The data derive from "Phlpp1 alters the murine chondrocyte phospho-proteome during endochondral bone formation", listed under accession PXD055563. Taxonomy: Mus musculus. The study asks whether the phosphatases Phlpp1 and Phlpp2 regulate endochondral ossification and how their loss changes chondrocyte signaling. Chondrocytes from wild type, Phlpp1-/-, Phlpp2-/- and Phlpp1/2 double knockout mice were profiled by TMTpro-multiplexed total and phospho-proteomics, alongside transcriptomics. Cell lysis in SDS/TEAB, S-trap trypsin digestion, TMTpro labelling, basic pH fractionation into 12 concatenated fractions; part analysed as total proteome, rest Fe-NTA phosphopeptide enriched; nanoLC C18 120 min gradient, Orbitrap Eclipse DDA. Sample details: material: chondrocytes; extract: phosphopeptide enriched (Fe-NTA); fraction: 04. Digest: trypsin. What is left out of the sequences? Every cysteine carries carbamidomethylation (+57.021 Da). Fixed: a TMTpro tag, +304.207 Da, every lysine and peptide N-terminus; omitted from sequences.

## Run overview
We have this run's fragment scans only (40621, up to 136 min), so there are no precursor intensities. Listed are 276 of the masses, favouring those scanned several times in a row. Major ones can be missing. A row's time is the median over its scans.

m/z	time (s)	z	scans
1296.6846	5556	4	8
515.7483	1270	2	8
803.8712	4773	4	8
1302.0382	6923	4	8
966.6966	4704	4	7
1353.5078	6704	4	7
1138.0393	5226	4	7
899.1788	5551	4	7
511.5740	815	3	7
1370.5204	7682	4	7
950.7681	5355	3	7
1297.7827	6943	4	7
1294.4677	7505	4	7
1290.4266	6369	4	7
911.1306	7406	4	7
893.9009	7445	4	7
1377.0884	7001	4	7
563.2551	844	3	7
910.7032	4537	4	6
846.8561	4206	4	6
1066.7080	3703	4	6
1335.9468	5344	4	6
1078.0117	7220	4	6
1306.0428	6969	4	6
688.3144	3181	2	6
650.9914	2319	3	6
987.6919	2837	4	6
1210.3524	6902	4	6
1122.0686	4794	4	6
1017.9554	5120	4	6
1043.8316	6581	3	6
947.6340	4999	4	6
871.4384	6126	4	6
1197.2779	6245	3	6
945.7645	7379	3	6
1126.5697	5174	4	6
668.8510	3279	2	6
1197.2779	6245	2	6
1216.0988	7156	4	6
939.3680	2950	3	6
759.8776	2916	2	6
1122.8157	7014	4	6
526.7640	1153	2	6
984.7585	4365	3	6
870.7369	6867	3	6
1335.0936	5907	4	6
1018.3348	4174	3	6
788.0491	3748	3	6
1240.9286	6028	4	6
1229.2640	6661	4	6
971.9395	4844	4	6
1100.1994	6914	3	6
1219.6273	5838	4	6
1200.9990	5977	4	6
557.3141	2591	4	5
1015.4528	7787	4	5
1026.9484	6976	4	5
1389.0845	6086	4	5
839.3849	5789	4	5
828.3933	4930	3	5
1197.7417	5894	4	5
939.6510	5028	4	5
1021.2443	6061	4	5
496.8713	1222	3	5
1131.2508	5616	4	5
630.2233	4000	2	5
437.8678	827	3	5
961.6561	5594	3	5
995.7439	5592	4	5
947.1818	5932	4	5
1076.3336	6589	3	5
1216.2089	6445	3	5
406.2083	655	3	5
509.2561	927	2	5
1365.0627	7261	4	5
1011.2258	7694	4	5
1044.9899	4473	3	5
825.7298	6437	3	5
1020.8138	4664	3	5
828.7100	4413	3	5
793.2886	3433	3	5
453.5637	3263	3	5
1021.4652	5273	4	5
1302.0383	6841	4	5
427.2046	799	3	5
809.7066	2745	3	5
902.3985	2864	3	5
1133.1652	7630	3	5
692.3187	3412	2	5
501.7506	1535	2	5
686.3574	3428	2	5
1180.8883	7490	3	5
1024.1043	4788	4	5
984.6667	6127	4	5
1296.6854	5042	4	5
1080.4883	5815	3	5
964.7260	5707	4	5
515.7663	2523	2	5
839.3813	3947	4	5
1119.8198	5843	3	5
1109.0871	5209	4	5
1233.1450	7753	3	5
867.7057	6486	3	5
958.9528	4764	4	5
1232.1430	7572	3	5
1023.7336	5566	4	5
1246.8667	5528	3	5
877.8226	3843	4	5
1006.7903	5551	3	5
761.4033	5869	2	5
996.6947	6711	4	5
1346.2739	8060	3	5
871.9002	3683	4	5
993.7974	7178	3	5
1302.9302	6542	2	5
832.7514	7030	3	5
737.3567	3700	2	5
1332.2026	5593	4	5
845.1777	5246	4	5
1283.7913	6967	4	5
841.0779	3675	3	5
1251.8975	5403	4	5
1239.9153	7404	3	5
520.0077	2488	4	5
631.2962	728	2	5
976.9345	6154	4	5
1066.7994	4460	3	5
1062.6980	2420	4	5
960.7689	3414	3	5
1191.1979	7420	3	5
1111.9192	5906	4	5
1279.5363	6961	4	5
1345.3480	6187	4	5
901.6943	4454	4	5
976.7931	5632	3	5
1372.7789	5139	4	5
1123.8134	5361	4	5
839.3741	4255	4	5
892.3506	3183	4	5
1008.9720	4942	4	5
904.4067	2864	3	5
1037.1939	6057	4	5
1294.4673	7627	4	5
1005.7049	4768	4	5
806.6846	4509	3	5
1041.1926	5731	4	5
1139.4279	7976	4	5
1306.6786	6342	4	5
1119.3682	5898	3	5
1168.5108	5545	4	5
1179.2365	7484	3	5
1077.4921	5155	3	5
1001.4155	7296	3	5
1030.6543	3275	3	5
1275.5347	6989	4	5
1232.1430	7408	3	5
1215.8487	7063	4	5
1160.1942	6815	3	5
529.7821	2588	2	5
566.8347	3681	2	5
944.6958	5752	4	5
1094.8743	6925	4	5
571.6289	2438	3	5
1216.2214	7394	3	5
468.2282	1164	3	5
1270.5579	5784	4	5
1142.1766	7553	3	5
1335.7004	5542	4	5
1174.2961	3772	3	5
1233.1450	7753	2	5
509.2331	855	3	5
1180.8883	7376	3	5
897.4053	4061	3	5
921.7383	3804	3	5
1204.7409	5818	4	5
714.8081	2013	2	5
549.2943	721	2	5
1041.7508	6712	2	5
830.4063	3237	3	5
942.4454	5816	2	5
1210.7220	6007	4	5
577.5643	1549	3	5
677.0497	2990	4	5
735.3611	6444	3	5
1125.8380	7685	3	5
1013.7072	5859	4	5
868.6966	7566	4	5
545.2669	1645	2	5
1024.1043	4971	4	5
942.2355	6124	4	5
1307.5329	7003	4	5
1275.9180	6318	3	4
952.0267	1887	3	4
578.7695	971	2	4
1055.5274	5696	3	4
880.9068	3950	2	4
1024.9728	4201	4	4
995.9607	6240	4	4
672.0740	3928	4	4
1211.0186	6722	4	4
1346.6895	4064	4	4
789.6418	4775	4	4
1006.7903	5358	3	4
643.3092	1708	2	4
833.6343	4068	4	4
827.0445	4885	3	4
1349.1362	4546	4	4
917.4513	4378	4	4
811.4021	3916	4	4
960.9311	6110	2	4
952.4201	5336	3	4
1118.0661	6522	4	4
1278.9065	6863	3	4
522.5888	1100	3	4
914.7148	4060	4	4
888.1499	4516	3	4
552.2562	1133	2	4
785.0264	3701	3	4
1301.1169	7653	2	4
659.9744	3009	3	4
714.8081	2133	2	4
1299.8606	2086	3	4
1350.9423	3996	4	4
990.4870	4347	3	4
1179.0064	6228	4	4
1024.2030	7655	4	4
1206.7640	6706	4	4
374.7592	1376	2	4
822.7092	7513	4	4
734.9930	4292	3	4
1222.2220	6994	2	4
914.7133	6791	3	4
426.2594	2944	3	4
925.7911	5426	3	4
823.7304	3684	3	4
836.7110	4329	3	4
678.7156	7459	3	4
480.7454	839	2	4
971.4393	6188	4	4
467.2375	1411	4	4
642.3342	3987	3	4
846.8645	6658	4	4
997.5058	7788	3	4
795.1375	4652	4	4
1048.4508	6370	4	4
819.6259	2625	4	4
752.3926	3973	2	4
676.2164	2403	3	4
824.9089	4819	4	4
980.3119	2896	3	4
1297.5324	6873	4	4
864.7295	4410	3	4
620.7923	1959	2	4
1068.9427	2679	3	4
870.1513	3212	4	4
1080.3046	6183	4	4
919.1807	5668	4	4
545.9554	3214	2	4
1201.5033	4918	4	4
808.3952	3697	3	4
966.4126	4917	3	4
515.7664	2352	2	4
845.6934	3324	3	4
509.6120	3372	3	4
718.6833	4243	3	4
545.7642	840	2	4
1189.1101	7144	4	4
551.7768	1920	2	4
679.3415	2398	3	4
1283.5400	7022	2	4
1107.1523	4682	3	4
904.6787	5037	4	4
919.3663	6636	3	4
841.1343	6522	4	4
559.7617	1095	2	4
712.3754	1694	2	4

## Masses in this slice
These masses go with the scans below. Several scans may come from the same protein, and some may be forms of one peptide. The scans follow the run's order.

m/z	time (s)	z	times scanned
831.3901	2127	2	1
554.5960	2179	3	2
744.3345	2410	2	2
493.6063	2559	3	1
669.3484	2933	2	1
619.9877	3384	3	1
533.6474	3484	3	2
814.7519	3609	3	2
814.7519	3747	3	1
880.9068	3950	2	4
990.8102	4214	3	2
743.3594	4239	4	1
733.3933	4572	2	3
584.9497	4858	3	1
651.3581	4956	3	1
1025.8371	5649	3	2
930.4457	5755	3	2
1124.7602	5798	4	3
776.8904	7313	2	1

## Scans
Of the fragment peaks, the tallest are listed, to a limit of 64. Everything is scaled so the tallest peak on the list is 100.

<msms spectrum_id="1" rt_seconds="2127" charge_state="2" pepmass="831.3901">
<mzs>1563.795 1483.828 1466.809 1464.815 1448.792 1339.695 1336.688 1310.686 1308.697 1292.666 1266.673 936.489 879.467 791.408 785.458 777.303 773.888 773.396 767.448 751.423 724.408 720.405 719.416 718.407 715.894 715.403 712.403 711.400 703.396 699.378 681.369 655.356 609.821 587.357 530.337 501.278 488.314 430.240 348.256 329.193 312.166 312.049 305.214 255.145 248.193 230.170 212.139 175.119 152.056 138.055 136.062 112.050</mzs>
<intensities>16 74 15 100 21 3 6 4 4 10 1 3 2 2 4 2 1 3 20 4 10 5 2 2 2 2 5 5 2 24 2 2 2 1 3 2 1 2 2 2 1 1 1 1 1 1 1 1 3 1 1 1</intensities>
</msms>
Hits:
1) S[Phospho]RGPT[Phospho]PTATGPR (70%)
2) S[Phospho]RGPTPT[Phospho]ATGPR (20%)
The site of the modification is ambiguous.
Annotation for the leading candidate:
- y1+, 175.119
- y3+, 329.193
- y4+, 430.240
- y5+, 501.278
- y7+, 699.378
- y2-NH3+, 255.145
- y3-NH3+, 312.166
- y7-H2O+, 681.369
- y9-H3PO4+, 879.467
- y10-H3PO4+, 936.489
- b2-H3PO4+, 530.337
- b3-H3PO4+, 587.357
- tag ion, 305.214

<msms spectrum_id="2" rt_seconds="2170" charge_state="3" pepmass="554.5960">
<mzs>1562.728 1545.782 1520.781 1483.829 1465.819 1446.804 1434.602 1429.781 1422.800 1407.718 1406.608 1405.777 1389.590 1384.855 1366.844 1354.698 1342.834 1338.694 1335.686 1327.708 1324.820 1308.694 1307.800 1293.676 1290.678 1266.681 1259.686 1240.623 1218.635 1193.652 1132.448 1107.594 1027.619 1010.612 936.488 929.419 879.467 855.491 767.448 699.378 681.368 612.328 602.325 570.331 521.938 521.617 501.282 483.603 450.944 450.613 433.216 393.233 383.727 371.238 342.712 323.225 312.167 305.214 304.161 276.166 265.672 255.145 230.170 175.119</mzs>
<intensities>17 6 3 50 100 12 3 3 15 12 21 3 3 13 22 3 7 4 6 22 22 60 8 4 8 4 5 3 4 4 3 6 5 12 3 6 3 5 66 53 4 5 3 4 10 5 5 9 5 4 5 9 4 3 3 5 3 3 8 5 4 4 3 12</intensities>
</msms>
Hits:
1) S[Phospho]RGPT[Phospho]PTATGPR (99%)
Annotation:
- y1+, 175.119
- y5+, 501.282
- y6+, 602.325
- y7+, 699.378
- y2-NH3+, 255.145
- y3-NH3+, 312.167
- y7-H2O+, 681.368
- y9-H3PO4+, 879.467
- y10-H3PO4+, 936.488
- b2-H3PO4++, 265.672
- b4-H3PO4++, 342.712
- b5-H3PO4++, 433.216
- precursor-H3PO4+++, 521.938
- tag ion, 305.214

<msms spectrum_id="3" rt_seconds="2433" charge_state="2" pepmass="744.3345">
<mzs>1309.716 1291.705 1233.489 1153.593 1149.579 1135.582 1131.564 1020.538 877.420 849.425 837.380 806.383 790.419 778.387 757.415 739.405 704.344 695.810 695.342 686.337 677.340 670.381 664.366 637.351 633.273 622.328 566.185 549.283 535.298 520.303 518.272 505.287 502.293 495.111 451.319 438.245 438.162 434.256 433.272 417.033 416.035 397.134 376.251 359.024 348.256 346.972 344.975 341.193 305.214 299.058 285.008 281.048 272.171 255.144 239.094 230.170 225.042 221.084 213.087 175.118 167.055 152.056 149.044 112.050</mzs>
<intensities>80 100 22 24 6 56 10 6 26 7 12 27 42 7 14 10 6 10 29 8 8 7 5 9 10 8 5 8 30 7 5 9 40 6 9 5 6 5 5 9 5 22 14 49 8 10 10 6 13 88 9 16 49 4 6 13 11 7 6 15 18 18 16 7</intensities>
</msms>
Hits:
1) AGS[Phospho]PASPPS[Phospho]PR (99%)
Annotation:
- y1+, 175.118
- y2+, 272.171
- y5+, 633.273
- b1+, 376.251
- b2+, 433.272
- y2-NH3+, 255.144
- y3-H3PO4+, 341.193
- y4-H3PO4+, 438.245
- y5-H3PO4+, 535.298
- y6-H3PO4+, 622.328
- y8-H3PO4+, 790.419
- b3-H3PO4+, 502.293
- b5-H3PO4+, 670.381
- b6-H3PO4+, 757.415
- b6-H2O+, 837.380
- a1+, 348.256
- precursor-H3PO4++, 695.342
- tag ion, 305.214

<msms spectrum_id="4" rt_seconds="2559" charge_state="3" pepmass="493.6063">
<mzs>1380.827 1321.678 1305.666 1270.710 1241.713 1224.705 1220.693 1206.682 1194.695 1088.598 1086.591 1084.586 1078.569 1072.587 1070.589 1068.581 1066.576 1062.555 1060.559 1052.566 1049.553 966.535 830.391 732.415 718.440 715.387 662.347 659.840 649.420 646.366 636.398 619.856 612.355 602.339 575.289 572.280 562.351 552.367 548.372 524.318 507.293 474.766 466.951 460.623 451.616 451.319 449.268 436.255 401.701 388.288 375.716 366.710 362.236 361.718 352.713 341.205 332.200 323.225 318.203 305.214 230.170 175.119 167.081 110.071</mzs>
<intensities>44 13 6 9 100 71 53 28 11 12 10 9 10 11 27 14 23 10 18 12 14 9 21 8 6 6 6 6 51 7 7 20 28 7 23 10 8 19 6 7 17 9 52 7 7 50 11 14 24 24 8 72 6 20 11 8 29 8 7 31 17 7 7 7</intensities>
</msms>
Hits:
1) MARS[Phospho]PTK (99%)
Annotation:
- y1+, 451.319
- y2+, 552.367
- y3+, 649.420
- b1+, 436.255
- b2+, 507.293
- b3++, 332.200
- b4+, 830.391
- y4-H3PO4+, 718.440
- b3-NH3+, 646.366
- b4-H3PO4+, 732.415
- b4-H3PO4++, 366.710
- tag ion, 305.214

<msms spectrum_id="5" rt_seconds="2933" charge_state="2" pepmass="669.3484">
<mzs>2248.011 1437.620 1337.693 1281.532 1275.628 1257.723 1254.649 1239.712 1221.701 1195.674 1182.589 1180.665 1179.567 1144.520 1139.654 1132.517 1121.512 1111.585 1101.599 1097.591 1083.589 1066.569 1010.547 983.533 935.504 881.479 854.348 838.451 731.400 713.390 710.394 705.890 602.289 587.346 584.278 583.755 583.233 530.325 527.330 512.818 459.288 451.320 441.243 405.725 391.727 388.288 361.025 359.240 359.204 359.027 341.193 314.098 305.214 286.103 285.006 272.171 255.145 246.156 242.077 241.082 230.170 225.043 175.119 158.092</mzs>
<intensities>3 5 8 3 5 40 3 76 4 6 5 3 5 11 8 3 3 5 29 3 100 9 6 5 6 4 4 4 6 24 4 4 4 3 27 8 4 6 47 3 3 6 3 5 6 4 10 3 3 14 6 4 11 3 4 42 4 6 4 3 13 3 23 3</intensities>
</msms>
Hits:
1) PGAGGS[Phospho]PALAR (99%)
Annotation:
- y1+, 175.119
- y2+, 246.156
- y3+, 359.240
- y5+, 527.330
- b2+, 459.288
- b3+, 530.325
- b4+, 587.346
- y1-NH3+, 158.092
- y8-H3PO4+, 710.394
- y10-H3PO4+, 838.451
- b6-H3PO4+, 713.390
- b8-H3PO4+, 881.479
- precursor+, 1337.693
- tag ion, 305.214

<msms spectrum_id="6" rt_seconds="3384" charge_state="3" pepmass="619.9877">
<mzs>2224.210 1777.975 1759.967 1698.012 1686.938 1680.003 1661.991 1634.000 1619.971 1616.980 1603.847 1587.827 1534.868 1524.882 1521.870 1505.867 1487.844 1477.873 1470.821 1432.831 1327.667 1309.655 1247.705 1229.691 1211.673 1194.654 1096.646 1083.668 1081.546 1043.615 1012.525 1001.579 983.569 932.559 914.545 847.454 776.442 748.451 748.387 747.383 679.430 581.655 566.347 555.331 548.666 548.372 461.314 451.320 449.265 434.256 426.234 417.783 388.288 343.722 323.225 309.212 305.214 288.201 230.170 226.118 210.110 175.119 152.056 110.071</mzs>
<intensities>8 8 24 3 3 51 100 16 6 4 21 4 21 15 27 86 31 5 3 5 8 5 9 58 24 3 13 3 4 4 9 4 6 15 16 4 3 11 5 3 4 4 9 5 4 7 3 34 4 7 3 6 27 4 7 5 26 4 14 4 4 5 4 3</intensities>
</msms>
Hits:
1) RRS[Phospho]LDS[Phospho]LDK (65%)
2) RRS[Phospho]LDS[Phospho]IDK (20%)
Leucine and isoleucine cannot be told apart here.
Annotation for the leading candidate:
- y1+, 451.320
- y2+, 566.347
- y3+, 679.430
- b1+, 461.314
- b2++, 309.212
- b5+, 1012.525
- y4-H3PO4+, 748.451
- b3-H3PO4++, 343.722
- b5-H3PO4+, 914.545
- b6-H3PO4+, 1081.546
- b8-H3PO4+, 1309.655
- tag ion, 305.214

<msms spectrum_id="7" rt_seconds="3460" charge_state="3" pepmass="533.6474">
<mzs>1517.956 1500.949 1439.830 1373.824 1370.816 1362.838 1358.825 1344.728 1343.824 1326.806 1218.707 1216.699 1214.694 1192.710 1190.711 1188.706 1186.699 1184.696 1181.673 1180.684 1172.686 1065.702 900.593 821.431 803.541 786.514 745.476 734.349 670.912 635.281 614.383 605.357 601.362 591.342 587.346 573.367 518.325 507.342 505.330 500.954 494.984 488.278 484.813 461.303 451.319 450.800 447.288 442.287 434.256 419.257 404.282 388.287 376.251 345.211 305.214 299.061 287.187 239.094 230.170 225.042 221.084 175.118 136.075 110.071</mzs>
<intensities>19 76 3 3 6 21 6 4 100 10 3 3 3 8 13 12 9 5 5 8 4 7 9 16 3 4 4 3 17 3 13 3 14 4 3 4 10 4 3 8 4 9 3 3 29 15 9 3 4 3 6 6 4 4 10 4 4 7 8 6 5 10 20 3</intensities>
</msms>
Hits:
1) GGS[Phospho]LPPVKR (90%)
Annotation:
- y1+, 175.118
- y4+, 803.541
- y5+, 900.593
- y5++, 450.800
- y6++, 507.342
- y7+, 1180.684
- b2+, 419.257
- y4-NH3+, 786.514
- y5-NH3++, 442.287
- b3-H3PO4+, 488.278
- b4-H3PO4+, 601.362
- tag ion, 305.214

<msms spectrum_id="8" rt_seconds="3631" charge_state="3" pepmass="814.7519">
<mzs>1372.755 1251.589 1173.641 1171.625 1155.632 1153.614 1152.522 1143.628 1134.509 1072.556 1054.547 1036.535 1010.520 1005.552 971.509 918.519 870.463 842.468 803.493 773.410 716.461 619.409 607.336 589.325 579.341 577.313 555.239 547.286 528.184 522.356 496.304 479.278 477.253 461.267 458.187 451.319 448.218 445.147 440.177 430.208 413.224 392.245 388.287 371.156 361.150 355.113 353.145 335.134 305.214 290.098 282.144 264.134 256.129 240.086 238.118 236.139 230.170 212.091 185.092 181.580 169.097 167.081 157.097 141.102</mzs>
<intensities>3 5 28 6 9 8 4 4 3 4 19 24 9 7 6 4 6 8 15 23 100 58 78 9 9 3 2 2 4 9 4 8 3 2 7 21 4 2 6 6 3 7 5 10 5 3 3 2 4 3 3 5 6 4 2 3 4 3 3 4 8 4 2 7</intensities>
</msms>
Hits:
1) SSQPS[Phospho]PTTVPASDSPPAK (98%)
Annotation:
- y1+, 451.319
- y2+, 522.356
- y3+, 619.409
- y4+, 716.461
- y5+, 803.493
- y6+, 918.519
- y7+, 1005.552
- y9+, 1173.641
- b1+, 392.245
- b2+, 479.278
- b3+, 607.336
- y9-H2O+, 1155.632
- b2-H2O+, 461.267
- b3-H2O+, 589.325
- b5-H3PO4+, 773.410
- b6-H3PO4+, 870.463
- b7-H3PO4+, 971.509
- b8-H3PO4+, 1072.556
- b8-H2O+, 1152.522
- b9-H3PO4+, 1171.625
- b9-H2O+, 1251.589
- a3+, 579.341
- int. PA-CO, 141.102
- int. SP-CO, 157.097
- int. SP-H2O, 167.081
- int. PA, 169.097
- int. SP, 185.092
- int. PAS-H2O, 238.118
- int. PAS, 256.129
- int. SPP-H2O, 264.134
- int. SPP, 282.144
- int. SDS, 290.098
- int. PASD, 371.156
- int. PASDS, 458.187
- int. PASDSP, 555.239
- tag ion, 305.214

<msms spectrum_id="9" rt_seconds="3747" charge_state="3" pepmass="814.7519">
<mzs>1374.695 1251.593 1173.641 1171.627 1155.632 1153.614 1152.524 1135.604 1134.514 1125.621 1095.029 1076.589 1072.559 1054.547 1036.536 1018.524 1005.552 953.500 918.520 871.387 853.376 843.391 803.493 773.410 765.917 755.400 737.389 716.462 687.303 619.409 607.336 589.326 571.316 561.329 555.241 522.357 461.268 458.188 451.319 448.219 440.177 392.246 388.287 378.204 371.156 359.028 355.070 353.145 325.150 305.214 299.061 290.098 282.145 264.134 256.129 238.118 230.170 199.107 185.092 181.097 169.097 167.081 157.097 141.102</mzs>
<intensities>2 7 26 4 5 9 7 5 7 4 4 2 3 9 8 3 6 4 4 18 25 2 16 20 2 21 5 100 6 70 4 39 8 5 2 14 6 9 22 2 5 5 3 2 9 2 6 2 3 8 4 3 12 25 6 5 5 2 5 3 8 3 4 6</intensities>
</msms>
The same precursor as scan 8, but 2 min later. A modification may sit on another residue here, which would move the fragments between the two sites. Recurring here: that scan's y1+, y2+, y3+, y4+, y5+, y6+, y7+ and y9+.
Hits:
1) SS[Phospho]QPSPTTVPASDSPPAK (95%)
Annotation:
- y1+, 451.319
- y2+, 522.357
- y3+, 619.409
- y4+, 716.462
- y5+, 803.493
- y6+, 918.520
- y7+, 1005.552
- y8+, 1076.589
- y9+, 1173.641
- b1+, 392.246
- b3+, 687.303
- b5+, 871.387
- y9-H2O+, 1155.632
- b2-H3PO4+, 461.268
- b3-H3PO4+, 589.326
- b5-H3PO4+, 773.410
- b5-H2O+, 853.376
- b8-H3PO4+, 1072.559
- b8-H2O+, 1152.524
- b9-H3PO4+, 1171.627
- b9-H2O+, 1251.593
- a5+, 843.391
- int. PA-CO, 141.102
- int. PS-CO, 157.097
- int. PS-H2O, 167.081
- int. PA, 169.097
- int. PT-H2O, 181.097
- int. PS, 185.092
- int. PT, 199.107
- int. PAS-H2O, 238.118
- int. PAS, 256.129
- int. PSP-H2O, 264.134
- int. PSP, 282.145
- int. SDS, 290.098
- int. PASD, 371.156
- int. PASDS, 458.188
- int. PASDSP, 555.241
- tag ion, 305.214

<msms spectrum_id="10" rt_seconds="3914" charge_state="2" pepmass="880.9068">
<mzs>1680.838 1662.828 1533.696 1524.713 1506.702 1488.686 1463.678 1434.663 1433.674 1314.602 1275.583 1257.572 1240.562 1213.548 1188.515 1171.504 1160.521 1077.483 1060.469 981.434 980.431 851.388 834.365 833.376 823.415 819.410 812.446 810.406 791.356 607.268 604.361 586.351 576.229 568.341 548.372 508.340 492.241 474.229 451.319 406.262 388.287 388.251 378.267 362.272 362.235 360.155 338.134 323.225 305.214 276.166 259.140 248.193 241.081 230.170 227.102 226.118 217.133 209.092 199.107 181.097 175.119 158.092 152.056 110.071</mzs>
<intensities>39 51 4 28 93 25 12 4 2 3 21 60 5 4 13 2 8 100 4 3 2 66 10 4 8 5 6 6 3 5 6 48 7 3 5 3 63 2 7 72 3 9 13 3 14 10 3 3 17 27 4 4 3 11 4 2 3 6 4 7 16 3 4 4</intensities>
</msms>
Hits:
1) TPT[Phospho]PEPFDSETR (99%)
Annotation:
- y1+, 175.119
- y2+, 276.166
- y4+, 492.241
- y5+, 607.268
- y7+, 851.388
- y8+, 980.431
- y9+, 1077.483
- b1+, 406.262
- y1-NH3+, 158.092
- y2-NH3+, 259.140
- y4-H2O+, 474.229
- y7-H2O+, 833.376
- y7-NH3+, 834.365
- y10-H3PO4+, 1160.521
- y11-H3PO4+, 1257.572
- b3-H3PO4+, 586.351
- b5-H3PO4+, 812.446
- a1+, 378.267
- int. PE-CO, 199.107
- int. PE-H2O, 209.092
- int. PE, 227.102
- int. PFD, 360.155
- int. PFDSE, 576.229
- tag ion, 305.214

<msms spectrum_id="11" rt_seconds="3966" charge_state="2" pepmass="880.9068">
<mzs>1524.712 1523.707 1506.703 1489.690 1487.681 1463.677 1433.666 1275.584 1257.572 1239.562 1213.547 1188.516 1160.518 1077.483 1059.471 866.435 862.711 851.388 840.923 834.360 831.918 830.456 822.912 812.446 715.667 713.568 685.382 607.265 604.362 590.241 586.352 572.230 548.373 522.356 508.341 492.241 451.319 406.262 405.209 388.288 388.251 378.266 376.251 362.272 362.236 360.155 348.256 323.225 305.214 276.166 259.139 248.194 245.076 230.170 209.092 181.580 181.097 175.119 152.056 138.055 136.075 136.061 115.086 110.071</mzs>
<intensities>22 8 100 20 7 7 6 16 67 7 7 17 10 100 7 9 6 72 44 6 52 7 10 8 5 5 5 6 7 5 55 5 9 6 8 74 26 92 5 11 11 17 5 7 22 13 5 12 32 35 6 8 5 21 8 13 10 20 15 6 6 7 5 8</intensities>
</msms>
The same precursor as scan 10. The peaks in common include scan 10's b1+, y1+, y2+, y4+, y5+, y7+ and y9+.
Hits:
1) TPT[Phospho]PEPFDSETR (99%)
Annotation:
- y1+, 175.119
- y2+, 276.166
- y3+, 405.209
- y4+, 492.241
- y5+, 607.265
- y7+, 851.388
- y9+, 1077.483
- b1+, 406.262
- y2-NH3+, 259.139
- y5-NH3+, 590.241
- y7-NH3+, 834.360
- y9-H2O+, 1059.471
- y10-H3PO4+, 1160.518
- y11-H3PO4+, 1257.572
- b3-H3PO4+, 586.352
- b5-H3PO4+, 812.446
- a1+, 378.266
- precursor-H3PO4++, 831.918
- int. PFD, 360.155
- tag ion, 305.214

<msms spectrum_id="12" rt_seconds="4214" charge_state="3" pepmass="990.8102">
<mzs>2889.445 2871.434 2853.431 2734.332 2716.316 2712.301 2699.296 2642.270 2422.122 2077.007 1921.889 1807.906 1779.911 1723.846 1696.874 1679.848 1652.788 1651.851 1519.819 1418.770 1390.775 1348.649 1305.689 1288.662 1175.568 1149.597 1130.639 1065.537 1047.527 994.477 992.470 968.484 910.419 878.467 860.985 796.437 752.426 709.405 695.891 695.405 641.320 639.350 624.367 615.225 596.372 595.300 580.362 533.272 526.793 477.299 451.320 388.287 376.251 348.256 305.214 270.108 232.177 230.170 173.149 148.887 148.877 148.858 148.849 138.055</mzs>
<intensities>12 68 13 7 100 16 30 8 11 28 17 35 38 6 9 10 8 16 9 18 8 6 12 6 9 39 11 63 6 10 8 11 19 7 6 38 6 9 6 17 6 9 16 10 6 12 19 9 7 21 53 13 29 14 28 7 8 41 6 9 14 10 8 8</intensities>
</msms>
Hits:
1) ATFAGGS[Phospho]RDGVITCQPGDSEEK (95%)
Annotation:
- y1+, 451.320
- y2+, 580.362
- y3+, 709.405
- y4+, 796.437
- y6+, 968.484
- y7+, 1065.537
- y7++, 533.272
- y13+, 1723.846
- b1+, 376.251
- b2+, 477.299
- b3+, 624.367
- b4+, 695.405
- b5+, 752.426
- y7-H2O+, 1047.527
- b7-H3PO4+, 878.467
- b9-H3PO4+, 1149.597
- b11-H3PO4+, 1305.689
- b12-H3PO4+, 1418.770
- b13-H3PO4+, 1519.819
- b14-H3PO4+, 1679.848
- b15-H3PO4+, 1807.906
- b18-H3PO4+, 2077.007
- b21-H3PO4+, 2422.122
- a1+, 348.256
- a3+, 596.372
- int. PGD, 270.108
- int. PGDSEE, 615.225
- tag ion, 305.214

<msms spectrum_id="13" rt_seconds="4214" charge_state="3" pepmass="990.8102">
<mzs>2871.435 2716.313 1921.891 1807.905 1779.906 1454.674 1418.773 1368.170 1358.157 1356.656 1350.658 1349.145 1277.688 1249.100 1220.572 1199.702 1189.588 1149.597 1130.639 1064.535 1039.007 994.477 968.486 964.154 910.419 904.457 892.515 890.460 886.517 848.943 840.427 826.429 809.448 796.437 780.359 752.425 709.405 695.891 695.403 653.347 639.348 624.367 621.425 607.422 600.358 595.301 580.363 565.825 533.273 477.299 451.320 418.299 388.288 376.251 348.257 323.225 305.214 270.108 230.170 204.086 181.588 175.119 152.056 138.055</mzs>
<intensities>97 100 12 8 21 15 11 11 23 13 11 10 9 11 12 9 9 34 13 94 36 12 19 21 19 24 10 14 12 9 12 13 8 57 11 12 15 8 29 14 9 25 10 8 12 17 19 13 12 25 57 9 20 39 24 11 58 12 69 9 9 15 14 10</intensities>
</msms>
The same precursor as scan 12 and at about the same time. Recurring here: scan 12's b4+, b5+, y1+, y2+, y3+, y4+, y6+ and y7++.
Hits:
1) ATFAGGS[Phospho]RDGVITCQPGDSEEK (99%)
Annotation:
- y1+, 451.320
- y2+, 580.363
- y3+, 709.405
- y4+, 796.437
- y6+, 968.486
- y7++, 533.273
- y10+, 1454.674
- b1+, 376.251
- b2+, 477.299
- b3+, 624.367
- b4+, 695.403
- b5+, 752.425
- b6+, 809.448
- y21-H3PO4++, 1249.100
- b9-H3PO4+, 1149.597
- b11-H3PO4++, 653.347
- b12-H3PO4+, 1418.773
- b14-H3PO4++, 840.427
- b15-H3PO4+, 1807.905
- b15-H3PO4++, 904.457
- b18-H3PO4++, 1039.007
- a1+, 348.257
- int. PGD, 270.108
- tag ion, 305.214

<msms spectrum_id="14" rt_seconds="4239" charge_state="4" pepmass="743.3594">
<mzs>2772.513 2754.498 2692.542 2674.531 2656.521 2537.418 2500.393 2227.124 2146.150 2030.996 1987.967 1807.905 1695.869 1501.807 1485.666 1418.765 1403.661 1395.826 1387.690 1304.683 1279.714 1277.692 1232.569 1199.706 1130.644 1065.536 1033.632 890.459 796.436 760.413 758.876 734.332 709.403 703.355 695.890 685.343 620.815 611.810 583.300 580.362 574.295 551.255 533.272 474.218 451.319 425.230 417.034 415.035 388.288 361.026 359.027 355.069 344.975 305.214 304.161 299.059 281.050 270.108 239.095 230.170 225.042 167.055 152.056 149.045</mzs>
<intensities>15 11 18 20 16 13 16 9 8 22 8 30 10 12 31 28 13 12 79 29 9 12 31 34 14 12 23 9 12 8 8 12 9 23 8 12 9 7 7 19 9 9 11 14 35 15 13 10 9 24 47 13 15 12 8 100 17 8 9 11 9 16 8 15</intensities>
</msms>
Hits:
1) AT[Phospho]FAGGSRDGVITCQPGDSEEK (45%)
2) ATFAGGS[Phospho]RDGVITCQPGDSEEK (45%)
The site of the modification is ambiguous.
Annotation for the leading candidate:
- y1+, 451.319
- y2+, 580.362
- y3+, 709.403
- y4+, 796.436
- y7+, 1065.536
- y7++, 533.272
- b11+, 1403.661
- b12++, 758.876
- b12-H3PO4+, 1418.765
- b13-H3PO4++, 760.413
- b15-H3PO4+, 1807.905
- tag ion, 305.214

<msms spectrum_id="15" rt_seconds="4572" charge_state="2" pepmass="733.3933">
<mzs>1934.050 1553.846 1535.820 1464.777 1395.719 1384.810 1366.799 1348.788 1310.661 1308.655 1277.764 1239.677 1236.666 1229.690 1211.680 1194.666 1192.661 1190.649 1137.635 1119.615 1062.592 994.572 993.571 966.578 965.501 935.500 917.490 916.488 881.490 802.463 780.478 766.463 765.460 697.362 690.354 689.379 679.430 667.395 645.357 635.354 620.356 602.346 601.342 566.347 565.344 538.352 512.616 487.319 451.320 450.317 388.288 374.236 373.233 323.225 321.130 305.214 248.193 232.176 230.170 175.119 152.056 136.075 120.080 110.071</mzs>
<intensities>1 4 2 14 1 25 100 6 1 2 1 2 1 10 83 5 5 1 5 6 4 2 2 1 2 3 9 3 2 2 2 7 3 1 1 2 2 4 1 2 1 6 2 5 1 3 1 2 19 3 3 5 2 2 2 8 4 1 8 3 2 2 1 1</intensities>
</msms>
Hits:
1) S[Phospho]LDSLDK (65%)
2) S[Phospho]LDSIDK (20%)
Leucine and isoleucine cannot be told apart here.
Annotation for the leading candidate:
- y1+, 451.320
- y2+, 566.347
- y3+, 679.430
- y4+, 766.463
- y5+, 881.490
- y6+, 994.572
- b2-H3PO4+, 487.319
- b3-H3PO4+, 602.346
- b4-H3PO4+, 689.379
- b5-H3PO4+, 802.463
- b6-H3PO4+, 917.490
- tag ion, 305.214

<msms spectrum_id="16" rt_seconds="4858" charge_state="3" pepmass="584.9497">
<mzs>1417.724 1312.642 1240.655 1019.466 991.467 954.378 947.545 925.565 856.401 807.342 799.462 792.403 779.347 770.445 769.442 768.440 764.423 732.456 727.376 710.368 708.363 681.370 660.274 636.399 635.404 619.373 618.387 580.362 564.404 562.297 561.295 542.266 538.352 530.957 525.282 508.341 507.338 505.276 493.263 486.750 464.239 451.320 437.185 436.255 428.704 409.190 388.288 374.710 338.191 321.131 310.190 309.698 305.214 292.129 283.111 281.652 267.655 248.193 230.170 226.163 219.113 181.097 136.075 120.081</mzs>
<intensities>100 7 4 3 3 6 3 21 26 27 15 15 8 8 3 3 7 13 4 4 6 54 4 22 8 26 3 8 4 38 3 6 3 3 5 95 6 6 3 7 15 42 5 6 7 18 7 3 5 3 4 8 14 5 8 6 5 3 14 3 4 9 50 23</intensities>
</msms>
Hits:
1) MS[Phospho]GFM[Oxidation]YQGK (99%)
Annotation:
- y1+, 451.320
- y1++, 226.163
- y2+, 508.341
- y3+, 636.399
- y4+, 799.462
- b1+, 436.255
- b3+, 660.274
- b4+, 807.342
- b5+, 954.378
- y3-H2O+, 618.387
- y3-NH3+, 619.373
- y3-NH3++, 310.190
- b2-H3PO4+, 505.276
- b3-H3PO4+, 562.297
- b5-H3PO4+, 856.401
- b6-H3PO4+, 1019.466
- a4+, 779.347
- int. YQ, 292.129
- immonium F, 120.081
- immonium Y, 136.075
- tag ion, 305.214

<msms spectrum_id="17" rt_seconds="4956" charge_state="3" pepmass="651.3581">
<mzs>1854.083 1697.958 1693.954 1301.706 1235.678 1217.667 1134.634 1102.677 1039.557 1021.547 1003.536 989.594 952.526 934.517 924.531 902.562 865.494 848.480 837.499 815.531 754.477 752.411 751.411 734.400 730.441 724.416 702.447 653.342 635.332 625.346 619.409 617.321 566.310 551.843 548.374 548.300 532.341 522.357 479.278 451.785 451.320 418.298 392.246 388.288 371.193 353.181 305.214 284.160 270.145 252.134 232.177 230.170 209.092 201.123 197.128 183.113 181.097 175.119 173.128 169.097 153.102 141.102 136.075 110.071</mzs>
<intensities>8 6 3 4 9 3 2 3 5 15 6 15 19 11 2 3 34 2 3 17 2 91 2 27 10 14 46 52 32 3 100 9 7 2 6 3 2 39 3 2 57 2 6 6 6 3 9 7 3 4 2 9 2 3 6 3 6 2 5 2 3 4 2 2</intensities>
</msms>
Hits:
1) SSSSVLSSLT[Phospho]PAK (99%)
Annotation:
- y1+, 451.320
- y2+, 522.357
- y3+, 619.409
- b1+, 392.246
- b2+, 479.278
- b3+, 566.310
- b4+, 653.342
- b5+, 752.411
- b6+, 865.494
- b7+, 952.526
- b8+, 1039.557
- y4-H3PO4+, 702.447
- y5-H3PO4+, 815.531
- y6-H3PO4+, 902.562
- y6-H3PO4++, 451.785
- y7-H3PO4+, 989.594
- y8-H3PO4+, 1102.677
- y8-H3PO4++, 551.843
- b3-H2O+, 548.300
- b4-H2O+, 635.332
- b5-H2O+, 734.400
- b7-H2O+, 934.517
- b8-H2O+, 1021.547
- b9-H2O+, 1134.634
- b10-H3PO4+, 1235.678
- a4+, 625.346
- a5+, 724.416
- a6+, 837.499
- a7+, 924.531
- int. PA-CO, 141.102
- int. PA, 169.097
- int. LS-CO, 173.128
- int. LS-H2O, 183.113
- int. LS, 201.123
- tag ion, 305.214

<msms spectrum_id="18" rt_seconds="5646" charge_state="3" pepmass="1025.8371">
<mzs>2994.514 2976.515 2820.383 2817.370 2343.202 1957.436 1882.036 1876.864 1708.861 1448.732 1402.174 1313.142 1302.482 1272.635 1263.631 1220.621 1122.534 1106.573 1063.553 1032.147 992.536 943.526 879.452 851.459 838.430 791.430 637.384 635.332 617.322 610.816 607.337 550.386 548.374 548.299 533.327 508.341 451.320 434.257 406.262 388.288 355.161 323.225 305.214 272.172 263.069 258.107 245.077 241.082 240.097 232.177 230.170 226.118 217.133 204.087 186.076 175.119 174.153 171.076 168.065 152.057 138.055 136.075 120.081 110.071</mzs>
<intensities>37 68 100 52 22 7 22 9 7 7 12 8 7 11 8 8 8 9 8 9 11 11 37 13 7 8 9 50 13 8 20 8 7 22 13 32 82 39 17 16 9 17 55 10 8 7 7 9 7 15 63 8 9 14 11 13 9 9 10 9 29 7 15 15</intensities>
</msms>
Hits:
1) ENSPFINNVEVERES[Phospho]YFEGK (85%)
2) ENSPFINNVEVERESY[Phospho]FEGK (10%)
The site of the modification is ambiguous.
Annotation for the leading candidate:
- y1+, 451.320
- y2+, 508.341
- y3+, 637.384
- b1+, 434.257
- b2+, 548.299
- b3+, 635.332
- b5+, 879.452
- b6+, 992.536
- b7+, 1106.573
- b8+, 1220.621
- b10+, 1448.732
- y17-H3PO4+, 2343.202
- y19-H3PO4++, 1272.635
- b3-H2O+, 617.322
- a1+, 406.262
- a3+, 607.337
- a5+, 851.459
- immonium F, 120.081
- immonium Y, 136.075
- tag ion, 305.214

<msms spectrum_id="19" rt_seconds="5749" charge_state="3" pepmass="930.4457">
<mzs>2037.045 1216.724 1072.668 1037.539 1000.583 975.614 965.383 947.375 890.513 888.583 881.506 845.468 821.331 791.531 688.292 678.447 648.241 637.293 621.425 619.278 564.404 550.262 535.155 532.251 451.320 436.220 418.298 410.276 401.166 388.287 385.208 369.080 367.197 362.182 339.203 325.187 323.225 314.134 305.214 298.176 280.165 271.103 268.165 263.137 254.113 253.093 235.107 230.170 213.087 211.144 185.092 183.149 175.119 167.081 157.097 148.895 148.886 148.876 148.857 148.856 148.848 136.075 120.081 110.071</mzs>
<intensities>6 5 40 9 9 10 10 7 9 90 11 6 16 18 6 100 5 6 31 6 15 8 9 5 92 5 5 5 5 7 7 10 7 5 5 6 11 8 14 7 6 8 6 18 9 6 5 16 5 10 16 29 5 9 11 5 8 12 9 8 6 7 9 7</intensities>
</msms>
Hits: not identified

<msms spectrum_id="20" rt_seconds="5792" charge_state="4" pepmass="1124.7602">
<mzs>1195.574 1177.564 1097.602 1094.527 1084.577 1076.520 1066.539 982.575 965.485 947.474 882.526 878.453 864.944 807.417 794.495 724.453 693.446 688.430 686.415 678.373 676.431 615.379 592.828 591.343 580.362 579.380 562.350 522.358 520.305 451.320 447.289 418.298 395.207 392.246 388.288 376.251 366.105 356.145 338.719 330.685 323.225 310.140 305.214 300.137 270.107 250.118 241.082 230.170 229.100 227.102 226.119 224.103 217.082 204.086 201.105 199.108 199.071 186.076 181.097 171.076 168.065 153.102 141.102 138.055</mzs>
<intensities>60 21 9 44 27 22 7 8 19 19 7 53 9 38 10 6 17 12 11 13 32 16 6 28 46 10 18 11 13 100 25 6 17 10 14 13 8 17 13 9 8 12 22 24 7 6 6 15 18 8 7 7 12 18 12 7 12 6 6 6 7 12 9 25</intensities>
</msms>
Hits:
1) SQASEASETPMAAS[Phospho]VAPST[Phospho]PEEYLSGPEEDTSTLEK with an M+1 precursor (20%)
2) SQASEASETPMAASVAPS[Phospho]T[Phospho]PEEYLSGPEEDTSTLEK with an M+1 precursor (15%)
3) SQASEASETPMAASVAPST[Phospho]PEEYLS[Phospho]GPEEDTSTLEK with an M+1 precursor (15%)
4) SQASEASETPMAAS[Phospho]VAPS[Phospho]TPEEYLSGPEEDTSTLEK with an M+1 precursor (10%)
5) something else (40%)
The site of the modification is ambiguous.
Annotation for the leading candidate:
- y1+, 451.320
- y2+, 580.362
- y3+, 693.446
- y4+, 794.495
- y6+, 982.575
- y7+, 1097.602
- b1+, 392.246
- b2+, 520.305
- b3+, 591.343
- b4+, 678.373
- b5+, 807.417
- b6+, 878.453
- b7+, 965.485
- b8+, 1094.527
- b9+, 1195.574
- y2-H2O+, 562.350
- b7-H2O+, 947.474
- b8-H2O+, 1076.520
- b9-H2O+, 1177.564
- a8+, 1066.539
- int. TP-H2O, 181.097
- int. SE-H2O, 199.071
- int. TP, 199.108
- int. PM-CO, 201.105
- int. SE, 217.082
- int. PE, 227.102
- int. PM, 229.100
- int. PMA, 300.137
- int. PEE, 356.145
- int. PST[Phospho], 366.105
- tag ion, 305.214

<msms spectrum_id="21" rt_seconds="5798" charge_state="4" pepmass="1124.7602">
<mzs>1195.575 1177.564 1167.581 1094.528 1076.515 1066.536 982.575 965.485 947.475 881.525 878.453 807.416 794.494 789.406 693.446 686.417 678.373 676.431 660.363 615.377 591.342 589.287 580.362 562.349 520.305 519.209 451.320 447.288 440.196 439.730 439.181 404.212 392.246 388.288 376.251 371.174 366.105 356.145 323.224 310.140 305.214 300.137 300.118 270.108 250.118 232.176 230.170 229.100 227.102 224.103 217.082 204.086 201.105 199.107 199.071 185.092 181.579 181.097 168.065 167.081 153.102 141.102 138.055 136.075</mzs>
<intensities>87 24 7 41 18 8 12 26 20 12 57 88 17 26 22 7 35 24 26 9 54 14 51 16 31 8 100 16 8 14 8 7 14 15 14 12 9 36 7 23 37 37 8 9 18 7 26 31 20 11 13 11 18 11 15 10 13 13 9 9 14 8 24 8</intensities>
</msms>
Hits:
1) SQASEASETPMAAS[Phospho]VAPST[Phospho]PEEYLSGPEEDTSTLEK with an M+1 precursor (15%)
2) SQASEASETPMAASVAPS[Phospho]T[Phospho]PEEYLSGPEEDTSTLEK with an M+1 precursor (15%)
3) SQASEASETPMAASVAPST[Phospho]PEEYLS[Phospho]GPEEDTSTLEK with an M+1 precursor (15%)
4) SQASEASETPMAAS[Phospho]VAPS[Phospho]TPEEYLSGPEEDTSTLEK with an M+1 precursor (10%)
5) something else (45%)
The site of the modification is ambiguous.
Annotation for the leading candidate:
- y1+, 451.320
- y2+, 580.362
- y3+, 693.446
- y4+, 794.494
- y5+, 881.525
- y6+, 982.575
- b1+, 392.246
- b2+, 520.305
- b3+, 591.342
- b4+, 678.373
- b5+, 807.416
- b6+, 878.453
- b7+, 965.485
- b8+, 1094.528
- b9+, 1195.575
- y2-H2O+, 562.349
- b4-H2O+, 660.363
- b5-H2O+, 789.406
- b7-H2O+, 947.475
- b8-H2O+, 1076.515
- b9-H2O+, 1177.564
- a8+, 1066.536
- a9+, 1167.581
- int. PS-H2O, 167.081
- int. TP-H2O, 181.097
- int. PS, 185.092
- int. SE-H2O, 199.071
- int. TP, 199.107
- int. PM-CO, 201.105
- int. SE, 217.082
- int. PE, 227.102
- int. PM, 229.100
- int. PMA, 300.137
- int. PEE, 356.145
- int. PST[Phospho], 366.105
- int. PMAA, 371.174
- int. PEEY, 519.209
- immonium Y, 136.075
- tag ion, 305.214

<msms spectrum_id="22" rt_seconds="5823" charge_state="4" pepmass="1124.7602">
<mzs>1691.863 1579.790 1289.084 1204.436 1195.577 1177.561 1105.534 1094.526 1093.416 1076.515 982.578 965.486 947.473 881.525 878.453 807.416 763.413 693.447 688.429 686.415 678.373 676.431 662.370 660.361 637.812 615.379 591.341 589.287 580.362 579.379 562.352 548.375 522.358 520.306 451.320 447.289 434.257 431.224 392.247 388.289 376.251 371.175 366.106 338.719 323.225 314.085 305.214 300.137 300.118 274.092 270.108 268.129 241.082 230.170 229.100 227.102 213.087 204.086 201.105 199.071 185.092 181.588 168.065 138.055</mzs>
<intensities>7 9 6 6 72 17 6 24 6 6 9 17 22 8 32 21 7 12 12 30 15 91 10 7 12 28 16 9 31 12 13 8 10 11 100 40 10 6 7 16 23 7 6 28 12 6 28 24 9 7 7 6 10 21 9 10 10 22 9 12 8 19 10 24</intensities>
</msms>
Hits:
1) SQASEASETPMAASVAPST[Phospho]PEEYLS[Phospho]GPEEDTSTLEK with an M+1 precursor (25%)
2) SQASEASET[Phospho]PMAASVAPSTPEEYLS[Phospho]GPEEDTSTLEK with an M+1 precursor (20%)
3) SQASEASETPMAAS[Phospho]VAPSTPEEYLS[Phospho]GPEEDTSTLEK with an M+1 precursor (10%)
4) SQASEASETPMAASVAPS[Phospho]TPEEYLS[Phospho]GPEEDTSTLEK with an M+1 precursor (10%)
5) something else (35%)
The site of the modification is ambiguous.
Annotation for the leading candidate:
- y1+, 451.320
- y2+, 580.362
- y3+, 693.447
- y5+, 881.525
- y6+, 982.578
- b1+, 392.247
- b2+, 520.306
- b3+, 591.341
- b4+, 678.373
- b5+, 807.416
- b6+, 878.453
- b7+, 965.486
- b8+, 1094.526
- b9+, 1195.577
- y2-H2O+, 562.352
- y13-H3PO4+, 1691.863
- y17-H3PO4++, 1105.534
- b4-H2O+, 660.361
- b7-H2O+, 947.473
- b8-H2O+, 1076.515
- b9-H2O+, 1177.561
- int. PS, 185.092
- int. PM-CO, 201.105
- int. PE, 227.102
- int. PM, 229.100
- int. PMA, 300.137
- int. PST[Phospho], 366.106
- int. PMAA, 371.175
- tag ion, 305.214

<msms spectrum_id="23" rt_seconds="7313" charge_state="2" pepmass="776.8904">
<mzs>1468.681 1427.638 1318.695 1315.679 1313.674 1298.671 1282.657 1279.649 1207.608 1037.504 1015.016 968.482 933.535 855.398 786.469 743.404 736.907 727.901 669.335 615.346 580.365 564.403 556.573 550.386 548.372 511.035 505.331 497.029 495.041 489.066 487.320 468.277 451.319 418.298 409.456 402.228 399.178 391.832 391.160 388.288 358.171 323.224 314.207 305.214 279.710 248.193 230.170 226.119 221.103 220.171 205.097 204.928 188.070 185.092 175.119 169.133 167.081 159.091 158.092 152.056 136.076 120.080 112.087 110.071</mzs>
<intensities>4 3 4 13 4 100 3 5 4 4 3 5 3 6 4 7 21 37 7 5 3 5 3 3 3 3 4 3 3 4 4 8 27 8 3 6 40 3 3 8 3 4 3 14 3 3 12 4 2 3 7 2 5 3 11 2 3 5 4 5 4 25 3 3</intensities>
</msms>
Hits:
1) LS[Phospho]LGEFFAER (95%)
Annotation:
- y1+, 175.119
- y5+, 669.335
- y7+, 855.398
- y8+, 968.482
- b1+, 418.298
- y1-NH3+, 158.092
- y3-NH3+, 358.171
- y9-H3PO4+, 1037.504
- b2-H3PO4+, 487.320
- b5-H3PO4+, 786.469
- b6-H3PO4+, 933.535
- precursor-H3PO4++, 727.901
- immonium R-NH3, 112.087
- immonium F, 120.080
- tag ion, 305.214

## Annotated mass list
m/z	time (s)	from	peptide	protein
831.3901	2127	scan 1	S[Phospho]RGPT[Phospho]PTATGPR (site uncertain)	Map7d1
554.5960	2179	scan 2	S[Phospho]RGPT[Phospho]PTATGPR	Map7d1
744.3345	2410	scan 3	AGS[Phospho]PASPPS[Phospho]PR	Lsm11
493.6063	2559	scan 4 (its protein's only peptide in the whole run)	MARS[Phospho]PTK	Tob2 (rests on one peptide)
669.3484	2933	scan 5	PGAGGS[Phospho]PALAR	Map7d1
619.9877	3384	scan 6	RRS[Phospho]LDS[Phospho]LDK (I or L uncertain)	Fry
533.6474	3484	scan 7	GGS[Phospho]LPPVKR	Mta1
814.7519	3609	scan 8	SSQPS[Phospho]PTTVPASDSPPAK	Map7d1
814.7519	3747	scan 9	SS[Phospho]QPSPTTVPASDSPPAK	Map7d1
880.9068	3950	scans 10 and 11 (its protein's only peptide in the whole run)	TPT[Phospho]PEPFDSETR	Nrbp2 (rests on one peptide)
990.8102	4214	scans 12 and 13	ATFAGGS[Phospho]RDGVITCQPGDSEEK	Fry
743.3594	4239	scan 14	AT[Phospho]FAGGSRDGVITCQPGDSEEK (site uncertain)	Fry
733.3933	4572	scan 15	S[Phospho]LDSLDK (I or L uncertain)	Fry
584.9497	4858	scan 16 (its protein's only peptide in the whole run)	MS[Phospho]GFM[Oxidation]YQGK	Arhgef6 (rests on one peptide)
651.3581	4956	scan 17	SSSSVLSSLT[Phospho]PAK	Mta1
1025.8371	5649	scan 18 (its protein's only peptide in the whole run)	ENSPFINNVEVERES[Phospho]YFEGK (site uncertain)	Slc12a7 (rests on one peptide)
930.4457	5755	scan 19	no label	-
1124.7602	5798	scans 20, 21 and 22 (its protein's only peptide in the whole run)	SQASEASETPMAASVAPST[Phospho]PEEYLS[Phospho]GPEEDTSTLEK with an M+1 precursor (only a guess)	Mageh1, if the peptide is right (rests on one peptide)
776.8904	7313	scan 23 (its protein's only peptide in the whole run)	LS[Phospho]LGEFFAER	Cep192 (rests on one peptide)

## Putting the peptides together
- Scans 1, 2, 5, 8 and 9: 3 peptides of MAP7 domain-containing protein 1 (Map7d1, A2AJI0). These scans cover residues 95-106, 114-131 and 396-406 of its 846 residues.
- Scans 6, 12, 13, 14 and 15: 3 peptides of Protein furry homolog (Fry, E9Q8I9). These scans cover residues 2493-2501 and 2809-2830 of its 3020 residues.
- Scans 7 and 17: 2 peptides of Metastasis-associated protein MTA1 (Mta1, Q8K4B0). These scans cover residues 555-567 and 637-645 of its 715 residues.